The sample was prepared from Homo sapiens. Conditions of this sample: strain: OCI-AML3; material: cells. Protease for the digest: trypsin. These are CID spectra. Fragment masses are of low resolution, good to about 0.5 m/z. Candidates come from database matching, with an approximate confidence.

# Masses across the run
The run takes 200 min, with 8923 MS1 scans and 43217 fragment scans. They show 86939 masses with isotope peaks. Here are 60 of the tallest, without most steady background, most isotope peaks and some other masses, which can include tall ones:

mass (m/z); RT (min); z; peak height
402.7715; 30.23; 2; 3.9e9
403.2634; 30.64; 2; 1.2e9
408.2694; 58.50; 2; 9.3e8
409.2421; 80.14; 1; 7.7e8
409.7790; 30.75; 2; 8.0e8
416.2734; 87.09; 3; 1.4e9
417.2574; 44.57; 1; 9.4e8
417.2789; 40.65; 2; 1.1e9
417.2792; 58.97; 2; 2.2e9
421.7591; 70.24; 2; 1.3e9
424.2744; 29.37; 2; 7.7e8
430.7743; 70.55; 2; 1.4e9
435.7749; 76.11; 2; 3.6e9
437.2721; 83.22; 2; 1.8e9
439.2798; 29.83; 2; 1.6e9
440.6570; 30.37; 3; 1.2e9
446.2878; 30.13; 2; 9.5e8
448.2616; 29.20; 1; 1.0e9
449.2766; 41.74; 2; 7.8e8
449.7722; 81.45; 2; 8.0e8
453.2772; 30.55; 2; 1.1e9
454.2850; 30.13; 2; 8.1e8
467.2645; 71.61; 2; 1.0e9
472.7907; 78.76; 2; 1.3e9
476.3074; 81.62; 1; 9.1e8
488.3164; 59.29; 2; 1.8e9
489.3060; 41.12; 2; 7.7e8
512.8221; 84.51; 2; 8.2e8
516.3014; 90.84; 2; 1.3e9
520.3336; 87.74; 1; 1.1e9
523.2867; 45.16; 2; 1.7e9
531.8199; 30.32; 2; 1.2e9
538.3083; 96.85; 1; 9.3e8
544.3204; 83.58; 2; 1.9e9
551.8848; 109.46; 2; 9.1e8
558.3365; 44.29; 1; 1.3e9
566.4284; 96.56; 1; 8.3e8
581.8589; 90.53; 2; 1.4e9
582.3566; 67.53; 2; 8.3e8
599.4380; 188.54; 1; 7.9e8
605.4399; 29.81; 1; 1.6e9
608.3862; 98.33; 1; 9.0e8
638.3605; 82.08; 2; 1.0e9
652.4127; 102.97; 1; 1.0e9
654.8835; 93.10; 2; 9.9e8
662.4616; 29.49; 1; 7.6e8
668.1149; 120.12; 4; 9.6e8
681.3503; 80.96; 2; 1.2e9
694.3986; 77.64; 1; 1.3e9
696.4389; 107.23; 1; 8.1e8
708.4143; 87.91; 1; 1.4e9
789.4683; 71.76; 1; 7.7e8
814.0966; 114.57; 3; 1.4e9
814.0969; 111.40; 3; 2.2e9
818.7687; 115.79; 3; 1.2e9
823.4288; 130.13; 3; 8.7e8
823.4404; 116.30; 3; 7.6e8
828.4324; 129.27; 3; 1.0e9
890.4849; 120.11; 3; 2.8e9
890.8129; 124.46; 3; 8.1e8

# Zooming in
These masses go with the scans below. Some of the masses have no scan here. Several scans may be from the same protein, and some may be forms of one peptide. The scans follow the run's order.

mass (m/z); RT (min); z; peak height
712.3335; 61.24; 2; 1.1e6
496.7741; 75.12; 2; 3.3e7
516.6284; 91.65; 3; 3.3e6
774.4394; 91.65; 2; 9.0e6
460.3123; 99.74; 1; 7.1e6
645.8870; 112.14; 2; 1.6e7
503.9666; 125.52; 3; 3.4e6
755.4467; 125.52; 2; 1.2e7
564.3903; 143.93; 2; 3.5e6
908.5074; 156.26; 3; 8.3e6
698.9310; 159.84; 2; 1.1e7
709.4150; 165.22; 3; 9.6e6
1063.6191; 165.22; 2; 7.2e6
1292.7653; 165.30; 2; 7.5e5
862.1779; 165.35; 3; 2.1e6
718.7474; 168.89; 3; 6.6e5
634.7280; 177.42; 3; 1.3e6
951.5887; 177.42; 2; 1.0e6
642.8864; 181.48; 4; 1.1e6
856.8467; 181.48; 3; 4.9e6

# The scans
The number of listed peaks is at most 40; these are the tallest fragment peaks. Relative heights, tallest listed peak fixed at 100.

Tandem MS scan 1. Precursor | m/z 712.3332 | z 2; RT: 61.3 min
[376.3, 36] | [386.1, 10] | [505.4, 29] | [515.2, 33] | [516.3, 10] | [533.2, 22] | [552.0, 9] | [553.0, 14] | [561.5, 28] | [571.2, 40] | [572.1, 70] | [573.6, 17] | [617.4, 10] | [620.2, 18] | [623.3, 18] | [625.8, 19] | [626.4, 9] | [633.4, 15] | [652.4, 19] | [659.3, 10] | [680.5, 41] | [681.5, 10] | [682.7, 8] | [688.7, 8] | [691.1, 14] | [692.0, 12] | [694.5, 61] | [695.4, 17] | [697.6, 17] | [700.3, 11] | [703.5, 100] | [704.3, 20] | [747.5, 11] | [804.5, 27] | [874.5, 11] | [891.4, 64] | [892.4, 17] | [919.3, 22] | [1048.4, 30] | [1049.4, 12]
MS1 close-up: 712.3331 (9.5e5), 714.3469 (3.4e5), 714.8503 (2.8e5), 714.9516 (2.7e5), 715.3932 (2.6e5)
Call: [Acetyl]-METESGNQEK[TMT6plex]
Match confidence: 99%
From: La-related protein 7 (LARP7, Q4G0J3)
Assignments:
m/z 376.3: y1
m/z 505.4: y2
m/z 633.4: y3
m/z 747.5: y4
m/z 804.5: y5
m/z 891.4: y6
m/z 561.5: y8++
m/z 625.8: y9++
m/z 533.2: b4
m/z 620.2: b5
m/z 919.3: b8
m/z 1048.4: b9
m/z 874.5: y6-NH3
m/z 386.1: b3-H2O
m/z 515.2: b4-H2O
m/z 659.3: b6-H2O
m/z 703.5: prec-H2O++
m/z 516.3: b4-H2O isotope
m/z 892.4: y6 isotope
m/z 1049.4: b9 isotope

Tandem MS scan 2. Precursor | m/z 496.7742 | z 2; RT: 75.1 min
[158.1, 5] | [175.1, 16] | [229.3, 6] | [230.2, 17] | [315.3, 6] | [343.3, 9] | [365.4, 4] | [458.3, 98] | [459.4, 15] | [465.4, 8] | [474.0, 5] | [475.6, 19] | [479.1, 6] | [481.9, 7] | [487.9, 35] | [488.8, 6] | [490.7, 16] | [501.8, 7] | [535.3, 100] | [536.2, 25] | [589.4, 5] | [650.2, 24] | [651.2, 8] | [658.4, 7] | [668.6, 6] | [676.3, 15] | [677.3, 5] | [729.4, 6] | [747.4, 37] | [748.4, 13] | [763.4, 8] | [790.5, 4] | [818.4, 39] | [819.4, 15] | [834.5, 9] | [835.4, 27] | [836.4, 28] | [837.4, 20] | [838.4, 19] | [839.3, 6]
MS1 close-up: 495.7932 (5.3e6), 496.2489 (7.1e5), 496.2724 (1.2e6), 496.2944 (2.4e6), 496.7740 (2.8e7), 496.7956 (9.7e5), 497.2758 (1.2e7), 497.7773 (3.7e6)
Call: [TMT6plex]-IDMSAAR
Match confidence: 99%
From: Palmitoyltransferase ZDHHC6 (ZDHHC6, Q9H6R6)
Assignments:
m/z 175.1: y1
m/z 535.3: y5
m/z 650.2: y6
m/z 343.3: b1
m/z 458.3: b2
m/z 589.4: b3
m/z 676.3: b4
m/z 747.4: b5
m/z 818.4: b6
m/z 158.1: y1-NH3
m/z 658.4: b4-H2O
m/z 729.4: b5-H2O
m/z 315.3: a1
m/z 790.5: a6
m/z 487.9: prec-H2O++
m/z 459.4: b2 isotope
m/z 536.2: y5 isotope
m/z 651.2: y6 isotope
m/z 677.3: b4 isotope
m/z 748.4: b5 isotope
m/z 819.4: b6 isotope

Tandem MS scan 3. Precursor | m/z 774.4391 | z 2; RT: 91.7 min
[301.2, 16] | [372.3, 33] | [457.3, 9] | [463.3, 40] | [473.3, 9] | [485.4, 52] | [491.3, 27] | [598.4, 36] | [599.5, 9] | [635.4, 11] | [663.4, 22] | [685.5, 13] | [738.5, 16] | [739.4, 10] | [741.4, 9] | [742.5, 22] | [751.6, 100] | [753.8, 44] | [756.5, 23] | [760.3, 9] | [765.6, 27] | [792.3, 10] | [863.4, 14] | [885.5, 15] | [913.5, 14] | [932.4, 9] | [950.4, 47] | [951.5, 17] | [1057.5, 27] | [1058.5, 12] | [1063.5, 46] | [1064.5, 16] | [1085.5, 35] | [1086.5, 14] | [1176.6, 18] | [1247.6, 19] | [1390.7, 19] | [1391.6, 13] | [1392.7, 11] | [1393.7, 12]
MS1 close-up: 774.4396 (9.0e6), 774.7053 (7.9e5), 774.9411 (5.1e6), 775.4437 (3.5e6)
Call: [TMT6plex]-AAIISAEGDS[Formyl]K[TMT6plex]
Match confidence: 85%
From: Prohibitin 1 (PHB1, P35232)
Assignments:
m/z 491.3: y2
m/z 663.4: y4
m/z 792.3: y5
m/z 863.4: y6
m/z 950.4: y7
m/z 1063.5: y8
m/z 1176.6: y9
m/z 1247.6: y10
m/z 301.2: b1
m/z 372.3: b2
m/z 485.4: b3
m/z 598.4: b4
m/z 685.5: b5
m/z 756.5: b6
m/z 885.5: b7
m/z 1057.5: b9
m/z 473.3: y2-H2O
m/z 932.4: y7-H2O
m/z 738.5: b6-H2O
m/z 457.3: a3
m/z 765.6: prec-H2O++
m/z 599.5: b4 isotope
m/z 951.5: y7 isotope
m/z 1058.5: b9 isotope
m/z 1064.5: y8 isotope

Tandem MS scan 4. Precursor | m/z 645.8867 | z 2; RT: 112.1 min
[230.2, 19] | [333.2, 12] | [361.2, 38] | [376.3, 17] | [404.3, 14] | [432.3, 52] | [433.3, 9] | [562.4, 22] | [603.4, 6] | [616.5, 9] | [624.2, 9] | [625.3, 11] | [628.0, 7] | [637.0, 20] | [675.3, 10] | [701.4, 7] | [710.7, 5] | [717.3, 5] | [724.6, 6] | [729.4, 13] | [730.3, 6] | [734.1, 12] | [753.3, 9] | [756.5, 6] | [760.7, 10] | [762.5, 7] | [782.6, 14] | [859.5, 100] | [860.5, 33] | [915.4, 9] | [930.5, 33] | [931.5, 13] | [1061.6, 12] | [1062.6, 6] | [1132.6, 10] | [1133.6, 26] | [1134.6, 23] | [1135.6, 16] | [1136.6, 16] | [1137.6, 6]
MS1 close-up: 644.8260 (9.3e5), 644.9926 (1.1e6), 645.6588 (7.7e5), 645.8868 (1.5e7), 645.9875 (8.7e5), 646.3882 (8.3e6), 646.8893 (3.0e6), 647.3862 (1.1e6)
Call: [TMT6plex]-MAPSLWK[TMT6plex]
Match confidence: 99%
From: ER membrane protein complex subunit 5 (MMGT1, Q8N4V1)
Assignments:
m/z 376.3: y1
m/z 562.4: y2
m/z 675.3: y3
m/z 762.5: y4
m/z 859.5: y5
m/z 930.5: y6
m/z 361.2: b1
m/z 432.3: b2
m/z 729.4: b5
m/z 915.4: b6
m/z 333.2: a1
m/z 404.3: a2
m/z 701.4: a5
m/z 637.0: prec-H2O++
m/z 433.3: b2 isotope
m/z 730.3: b5 isotope
m/z 860.5: y5 isotope
m/z 931.5: y6 isotope

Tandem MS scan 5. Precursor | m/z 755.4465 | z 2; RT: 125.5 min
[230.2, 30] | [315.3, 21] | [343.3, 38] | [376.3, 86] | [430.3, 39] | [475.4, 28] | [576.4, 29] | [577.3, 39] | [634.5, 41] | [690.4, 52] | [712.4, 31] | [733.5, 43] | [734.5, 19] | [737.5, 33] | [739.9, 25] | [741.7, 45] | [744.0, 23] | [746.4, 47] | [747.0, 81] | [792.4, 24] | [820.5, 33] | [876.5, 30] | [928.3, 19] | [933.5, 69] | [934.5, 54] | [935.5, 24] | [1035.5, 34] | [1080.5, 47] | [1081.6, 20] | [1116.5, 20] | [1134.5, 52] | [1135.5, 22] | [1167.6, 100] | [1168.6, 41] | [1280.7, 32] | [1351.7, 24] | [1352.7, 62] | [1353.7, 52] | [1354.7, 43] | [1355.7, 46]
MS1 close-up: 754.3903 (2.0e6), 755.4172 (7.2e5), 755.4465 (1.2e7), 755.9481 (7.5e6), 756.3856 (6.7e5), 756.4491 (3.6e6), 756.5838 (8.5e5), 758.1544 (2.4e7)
Call: [TMT6plex]-LSFGWNTVK[TMT6plex]
Match confidence: 99%
From: Palmitoyltransferase ZDHHC6 (ZDHHC6, Q9H6R6)
Assignments:
m/z 376.3: y1
m/z 475.4: y2
m/z 576.4: y3
m/z 690.4: y4
m/z 876.5: y5
m/z 933.5: y6
m/z 1080.5: y7
m/z 1167.6: y8
m/z 343.3: b1
m/z 430.3: b2
m/z 577.3: b3
m/z 634.5: b4
m/z 820.5: b5
m/z 1035.5: b7
m/z 1134.5: b8
m/z 1116.5: b8-H2O
m/z 315.3: a1
m/z 792.4: a5
m/z 746.4: prec-H2O++
m/z 1081.6: y7 isotope
m/z 1135.5: b8 isotope
m/z 1168.6: y8 isotope

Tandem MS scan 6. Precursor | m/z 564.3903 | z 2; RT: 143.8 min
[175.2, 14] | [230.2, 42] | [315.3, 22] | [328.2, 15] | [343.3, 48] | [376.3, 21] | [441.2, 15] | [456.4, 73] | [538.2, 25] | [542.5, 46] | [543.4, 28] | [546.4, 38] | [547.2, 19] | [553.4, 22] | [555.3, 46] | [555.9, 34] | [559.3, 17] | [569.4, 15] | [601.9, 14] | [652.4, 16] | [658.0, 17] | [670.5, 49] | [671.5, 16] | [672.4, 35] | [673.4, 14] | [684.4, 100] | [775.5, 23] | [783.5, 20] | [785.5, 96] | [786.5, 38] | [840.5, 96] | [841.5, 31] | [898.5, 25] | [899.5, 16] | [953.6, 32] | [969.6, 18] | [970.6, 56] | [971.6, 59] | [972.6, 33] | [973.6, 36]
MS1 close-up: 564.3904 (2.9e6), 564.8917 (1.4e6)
Call: [TMT6plex]-ILLTLGIR
Match confidence: 99%
From: Cell cycle and apoptosis regulator protein 2 (CCAR2, Q8N163)
Assignments:
m/z 175.2: y1
m/z 559.3: y5
m/z 672.4: y6
m/z 785.5: y7
m/z 343.3: b1
m/z 456.4: b2
m/z 569.4: b3
m/z 670.5: b4
m/z 783.5: b5
m/z 840.5: b6
m/z 953.6: b7
m/z 441.2: y4-NH3
m/z 652.4: b4-H2O
m/z 315.3: a1
m/z 555.3: prec-H2O++
m/z 671.5: b4 isotope
m/z 673.4: y6 isotope
m/z 786.5: y7 isotope
m/z 841.5: b6 isotope

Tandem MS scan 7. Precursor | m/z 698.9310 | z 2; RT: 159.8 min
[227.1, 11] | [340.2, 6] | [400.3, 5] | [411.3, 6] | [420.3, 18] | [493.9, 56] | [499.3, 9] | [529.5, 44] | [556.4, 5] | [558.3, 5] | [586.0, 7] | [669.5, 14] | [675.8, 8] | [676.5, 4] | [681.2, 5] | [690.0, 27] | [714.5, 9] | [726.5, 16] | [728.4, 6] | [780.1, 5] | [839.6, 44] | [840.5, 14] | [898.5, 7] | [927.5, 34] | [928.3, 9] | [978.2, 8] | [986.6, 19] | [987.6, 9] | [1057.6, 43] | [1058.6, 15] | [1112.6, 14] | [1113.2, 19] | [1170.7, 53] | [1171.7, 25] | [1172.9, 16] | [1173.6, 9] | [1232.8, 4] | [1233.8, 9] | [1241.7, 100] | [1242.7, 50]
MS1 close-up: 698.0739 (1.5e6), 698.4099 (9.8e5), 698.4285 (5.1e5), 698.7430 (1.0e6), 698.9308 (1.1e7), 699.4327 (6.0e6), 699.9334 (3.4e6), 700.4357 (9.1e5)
Call: [TMT6plex]-GLVGIGLFALAH
Match confidence: 99%
From: ER membrane protein complex subunit 5 (MMGT1, Q8N4V1)
Assignments:
m/z 227.1: y2
m/z 340.2: y3
m/z 411.3: y4
m/z 558.3: y5
m/z 728.4: y7
m/z 898.5: y9
m/z 400.3: b2
m/z 499.3: b3
m/z 556.4: b4
m/z 669.5: b5
m/z 726.5: b6
m/z 839.6: b7
m/z 986.6: b8
m/z 1057.6: b9
m/z 1170.7: b10
m/z 1241.7: b11
m/z 690.0: prec-H2O++
m/z 840.5: b7 isotope
m/z 987.6: b8 isotope
m/z 1058.6: b9 isotope
m/z 1171.7: b10 isotope
m/z 1242.7: b11 isotope

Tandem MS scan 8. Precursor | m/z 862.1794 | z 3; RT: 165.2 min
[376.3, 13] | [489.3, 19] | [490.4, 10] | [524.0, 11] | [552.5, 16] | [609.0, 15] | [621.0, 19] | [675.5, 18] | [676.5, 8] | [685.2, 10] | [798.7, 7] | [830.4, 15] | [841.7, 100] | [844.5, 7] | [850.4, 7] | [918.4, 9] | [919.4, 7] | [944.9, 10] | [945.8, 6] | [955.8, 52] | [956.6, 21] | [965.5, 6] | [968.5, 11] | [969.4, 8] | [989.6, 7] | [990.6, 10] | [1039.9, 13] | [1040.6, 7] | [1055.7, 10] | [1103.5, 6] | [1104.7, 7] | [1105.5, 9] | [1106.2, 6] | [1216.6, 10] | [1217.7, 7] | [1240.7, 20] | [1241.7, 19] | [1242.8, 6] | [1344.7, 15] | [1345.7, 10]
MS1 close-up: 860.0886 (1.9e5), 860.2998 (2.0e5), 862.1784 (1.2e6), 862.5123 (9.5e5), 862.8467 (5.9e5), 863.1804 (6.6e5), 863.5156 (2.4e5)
Call: [TMT6plex]-M[Oxidation]ISDLIAGGIQPLQNLSVLK[TMT6plex]
Match confidence: 99%
From: Maleylacetoacetate isomerase (GSTZ1, O43708)
Assignments:
m/z 376.3: y1
m/z 489.3: y2
m/z 675.5: y4
m/z 1240.7: y9
m/z 621.0: y9++
m/z 685.2: y10++
m/z 798.7: y13++
m/z 1104.7: y19++
m/z 918.4: b6
m/z 989.6: b7
m/z 524.0: b8++
m/z 1103.5: b9
m/z 552.5: b9++
m/z 1216.6: b10
m/z 609.0: b10++
m/z 1344.7: b11
m/z 841.7: b14++
m/z 955.8: b16++
m/z 1105.5: b19++
m/z 676.5: y4 isotope
m/z 1217.7: b10 isotope
m/z 1241.7: y9 isotope
m/z 1345.7: b11 isotope

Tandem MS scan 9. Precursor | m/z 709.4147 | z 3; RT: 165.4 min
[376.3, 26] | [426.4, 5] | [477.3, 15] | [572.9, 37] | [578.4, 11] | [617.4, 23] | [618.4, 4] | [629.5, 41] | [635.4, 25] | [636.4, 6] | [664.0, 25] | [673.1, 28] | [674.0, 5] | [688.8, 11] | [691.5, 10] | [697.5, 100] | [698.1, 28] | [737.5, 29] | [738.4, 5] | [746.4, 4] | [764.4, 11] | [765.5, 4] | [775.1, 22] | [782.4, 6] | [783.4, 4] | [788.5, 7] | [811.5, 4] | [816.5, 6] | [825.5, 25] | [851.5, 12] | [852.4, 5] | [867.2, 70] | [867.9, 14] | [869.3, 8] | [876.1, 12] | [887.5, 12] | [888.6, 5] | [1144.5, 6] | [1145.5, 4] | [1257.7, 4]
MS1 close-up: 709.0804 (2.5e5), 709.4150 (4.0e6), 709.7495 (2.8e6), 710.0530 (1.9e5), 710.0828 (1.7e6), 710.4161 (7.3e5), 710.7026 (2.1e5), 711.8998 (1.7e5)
Call: [TMT6plex]-LGFAGLVQEISFGTTK[TMT6plex]
Match confidence: 99%
From: T-complex protein 1 subunit epsilon (CCT5, P48643)
Assignments:
m/z 376.3: y1
m/z 477.3: y2
m/z 578.4: y3
m/z 635.4: y4
m/z 782.4: y5
m/z 788.5: b6
m/z 887.5: b7
m/z 1144.5: b9
m/z 572.9: b9++
m/z 1257.7: b10
m/z 629.5: b10++
m/z 673.1: b11++
m/z 775.1: b13++
m/z 825.5: b14++
m/z 876.1: b15++
m/z 617.4: y4-H2O
m/z 764.4: y5-H2O
m/z 851.5: y6-H2O
m/z 664.0: b11-H2O++
m/z 737.5: b12-H2O++
m/z 816.5: b14-H2O++
m/z 867.2: b15-H2O++
m/z 636.4: y4 isotope
m/z 888.6: b7 isotope
m/z 1145.5: b9 isotope

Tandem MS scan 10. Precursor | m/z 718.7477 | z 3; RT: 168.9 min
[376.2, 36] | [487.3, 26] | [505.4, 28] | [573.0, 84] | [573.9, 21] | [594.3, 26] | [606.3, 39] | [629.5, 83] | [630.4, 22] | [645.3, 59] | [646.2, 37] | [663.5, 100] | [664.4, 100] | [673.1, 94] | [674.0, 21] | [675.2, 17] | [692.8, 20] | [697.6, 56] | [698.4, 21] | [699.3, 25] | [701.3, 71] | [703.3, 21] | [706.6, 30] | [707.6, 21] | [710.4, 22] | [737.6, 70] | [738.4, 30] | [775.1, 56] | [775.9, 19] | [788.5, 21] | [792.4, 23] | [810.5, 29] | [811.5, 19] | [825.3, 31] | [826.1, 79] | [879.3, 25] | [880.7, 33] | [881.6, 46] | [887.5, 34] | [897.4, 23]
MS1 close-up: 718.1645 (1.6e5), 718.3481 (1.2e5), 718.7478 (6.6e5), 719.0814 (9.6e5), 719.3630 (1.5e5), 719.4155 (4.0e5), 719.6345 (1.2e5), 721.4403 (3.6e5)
Compared with scan 9, the neutral mass is about 28.00 Da heavier. Shared peaks include scan 9's b6, b7, b9++, b10++, b11++, b13++, b14++ and y1. Moved by the same mass: that scan's y2 to 505.4, y3 to 606.3, y4 to 663.5, y5 to 810.5.
Call: [TMT6plex]-LGFAGLVQEISFGTT[Formyl]K[TMT6plex]
Match confidence: 85%
From: T-complex protein 1 subunit epsilon (CCT5, P48643)
Assignments:
m/z 376.2: y1
m/z 505.4: y2
m/z 606.3: y3
m/z 663.5: y4
m/z 810.5: y5
m/z 897.4: y6
m/z 788.5: b6
m/z 887.5: b7
m/z 573.0: b9++
m/z 629.5: b10++
m/z 673.1: b11++
m/z 775.1: b13++
m/z 825.3: b14++
m/z 487.3: y2-H2O
m/z 792.4: y5-H2O
m/z 737.6: b12-H2O++
m/z 811.5: y5 isotope

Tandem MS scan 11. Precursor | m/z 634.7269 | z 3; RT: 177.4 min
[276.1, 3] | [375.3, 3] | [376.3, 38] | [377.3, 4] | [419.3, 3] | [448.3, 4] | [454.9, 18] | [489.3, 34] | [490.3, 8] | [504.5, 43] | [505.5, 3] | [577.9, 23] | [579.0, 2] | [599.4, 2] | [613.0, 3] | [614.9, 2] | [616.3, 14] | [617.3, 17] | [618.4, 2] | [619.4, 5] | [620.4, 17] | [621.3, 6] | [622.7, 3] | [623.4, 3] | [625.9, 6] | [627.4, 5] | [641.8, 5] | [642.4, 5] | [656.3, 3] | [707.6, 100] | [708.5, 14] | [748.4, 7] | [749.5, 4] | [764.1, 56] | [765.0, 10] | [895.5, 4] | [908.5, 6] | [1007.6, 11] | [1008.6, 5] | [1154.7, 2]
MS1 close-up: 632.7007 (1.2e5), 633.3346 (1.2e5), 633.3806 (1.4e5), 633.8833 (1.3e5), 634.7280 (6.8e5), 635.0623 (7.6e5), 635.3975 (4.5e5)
Call: [TMT6plex]-LNVAPLAVFQMLK[TMT6plex]
Match confidence: 99%
From: Mitotic-spindle organizing protein 2A (MZT2A, Q6P582) (or a close relative)
Assignments:
m/z 376.3: y1
m/z 489.3: y2
m/z 620.4: y3
m/z 748.4: y4
m/z 895.5: y5
m/z 448.3: y5++
m/z 627.4: b4
m/z 419.3: b6++
m/z 908.5: b7
m/z 454.9: b7++
m/z 1007.6: b8
m/z 504.5: b8++
m/z 1154.7: b9
m/z 577.9: b9++
m/z 641.8: b10++
m/z 707.6: b11++
m/z 764.1: b12++
m/z 599.4: a4
m/z 377.3: y1 isotope
m/z 490.3: y2 isotope
m/z 621.3: y3 isotope
m/z 749.5: y4 isotope
m/z 1008.6: b8 isotope

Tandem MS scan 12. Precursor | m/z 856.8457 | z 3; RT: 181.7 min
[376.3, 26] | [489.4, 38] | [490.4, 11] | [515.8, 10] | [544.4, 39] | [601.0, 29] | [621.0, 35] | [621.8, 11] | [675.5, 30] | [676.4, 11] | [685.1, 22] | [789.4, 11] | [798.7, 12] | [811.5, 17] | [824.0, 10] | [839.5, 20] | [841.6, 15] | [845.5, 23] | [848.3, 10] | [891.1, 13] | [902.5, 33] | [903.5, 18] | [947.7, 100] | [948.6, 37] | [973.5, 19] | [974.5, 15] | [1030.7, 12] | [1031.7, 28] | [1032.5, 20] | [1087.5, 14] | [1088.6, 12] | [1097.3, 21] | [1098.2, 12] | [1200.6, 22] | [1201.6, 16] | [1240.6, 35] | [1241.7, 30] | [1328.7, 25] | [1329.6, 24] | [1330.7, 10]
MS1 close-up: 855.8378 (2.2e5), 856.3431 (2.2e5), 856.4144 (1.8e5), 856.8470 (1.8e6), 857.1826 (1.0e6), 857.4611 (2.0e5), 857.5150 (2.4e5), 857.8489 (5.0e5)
Compared with scan 8, this peptide measures about 16.00 Da lighter. Recurring here: scan 8's y1, y2, y4, y9, y9++, y10++ and y13++. Moved by the same mass, divided by the ion's charge: that scan's b7 to 973.5, b9 to 1087.5, b9++ to 544.4, b10 to 1200.6, b10++ to 601.0.
Call: [TMT6plex]-MISDLIAGGIQPLQNLSVLK[TMT6plex]
Match confidence: 99%
From: Maleylacetoacetate isomerase (GSTZ1, O43708)
Assignments:
m/z 376.3: y1
m/z 489.4: y2
m/z 675.5: y4
m/z 1030.7: y7
m/z 1240.6: y9
m/z 621.0: y9++
m/z 685.1: y10++
m/z 798.7: y13++
m/z 789.4: b5
m/z 973.5: b7
m/z 1087.5: b9
m/z 544.4: b9++
m/z 1200.6: b10
m/z 601.0: b10++
m/z 1328.7: b11
m/z 891.1: b15++
m/z 947.7: b16++
m/z 1097.3: b19++
m/z 1031.7: b18-H2O++
m/z 515.8: y7++ or b8++
m/z 902.5: y6 or b6
m/z 490.4: y2 isotope
m/z 974.5: b7 isotope
m/z 1088.6: b9 isotope
m/z 1201.6: b10 isotope
m/z 1241.7: y9 isotope
m/z 1329.6: b11 isotope

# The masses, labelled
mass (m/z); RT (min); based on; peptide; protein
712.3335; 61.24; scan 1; [Acetyl]-METESGNQEK[TMT6plex]; LARP7
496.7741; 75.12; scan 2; [TMT6plex]-IDMSAAR; ZDHHC6
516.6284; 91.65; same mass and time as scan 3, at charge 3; [TMT6plex]-AAIISAEGDS[Formyl]K[TMT6plex]; PHB1
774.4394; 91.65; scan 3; [TMT6plex]-AAIISAEGDS[Formyl]K[TMT6plex]; PHB1
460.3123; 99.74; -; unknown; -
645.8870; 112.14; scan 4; [TMT6plex]-MAPSLWK[TMT6plex]; MMGT1
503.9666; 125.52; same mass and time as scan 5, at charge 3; [TMT6plex]-LSFGWNTVK[TMT6plex]; ZDHHC6
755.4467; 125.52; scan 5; [TMT6plex]-LSFGWNTVK[TMT6plex]; ZDHHC6
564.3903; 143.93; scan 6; [TMT6plex]-ILLTLGIR; CCAR2
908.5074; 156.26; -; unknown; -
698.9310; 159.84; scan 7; [TMT6plex]-GLVGIGLFALAH; MMGT1
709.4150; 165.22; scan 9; [TMT6plex]-LGFAGLVQEISFGTTK[TMT6plex]; CCT5
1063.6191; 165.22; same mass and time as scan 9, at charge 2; [TMT6plex]-LGFAGLVQEISFGTTK[TMT6plex]; CCT5
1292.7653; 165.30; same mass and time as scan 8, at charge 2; [TMT6plex]-M[Oxidation]ISDLIAGGIQPLQNLSVLK[TMT6plex]; GSTZ1
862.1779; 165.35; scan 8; [TMT6plex]-M[Oxidation]ISDLIAGGIQPLQNLSVLK[TMT6plex]; GSTZ1
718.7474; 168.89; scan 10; [TMT6plex]-LGFAGLVQEISFGTT[Formyl]K[TMT6plex]; CCT5
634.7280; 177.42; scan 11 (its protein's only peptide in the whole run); [TMT6plex]-LNVAPLAVFQMLK[TMT6plex]; MZT2A (or a close relative) (rests on one peptide)
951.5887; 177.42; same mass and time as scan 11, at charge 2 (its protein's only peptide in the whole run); [TMT6plex]-LNVAPLAVFQMLK[TMT6plex]; MZT2A (or a close relative) (rests on one peptide)
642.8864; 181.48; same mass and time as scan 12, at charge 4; [TMT6plex]-MISDLIAGGIQPLQNLSVLK[TMT6plex]; GSTZ1
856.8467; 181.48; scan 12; [TMT6plex]-MISDLIAGGIQPLQNLSVLK[TMT6plex]; GSTZ1

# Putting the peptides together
- Scans 2 and 5: 2 peptides of Palmitoyltransferase ZDHHC6 (ZDHHC6, Q9H6R6). These scans cover residues 174-189 of its 413 residues.
- Scans 4 and 7: 2 peptides of ER membrane protein complex subunit 5 (MMGT1, Q8N4V1). These scans cover residues 1-19 of its 131 residues.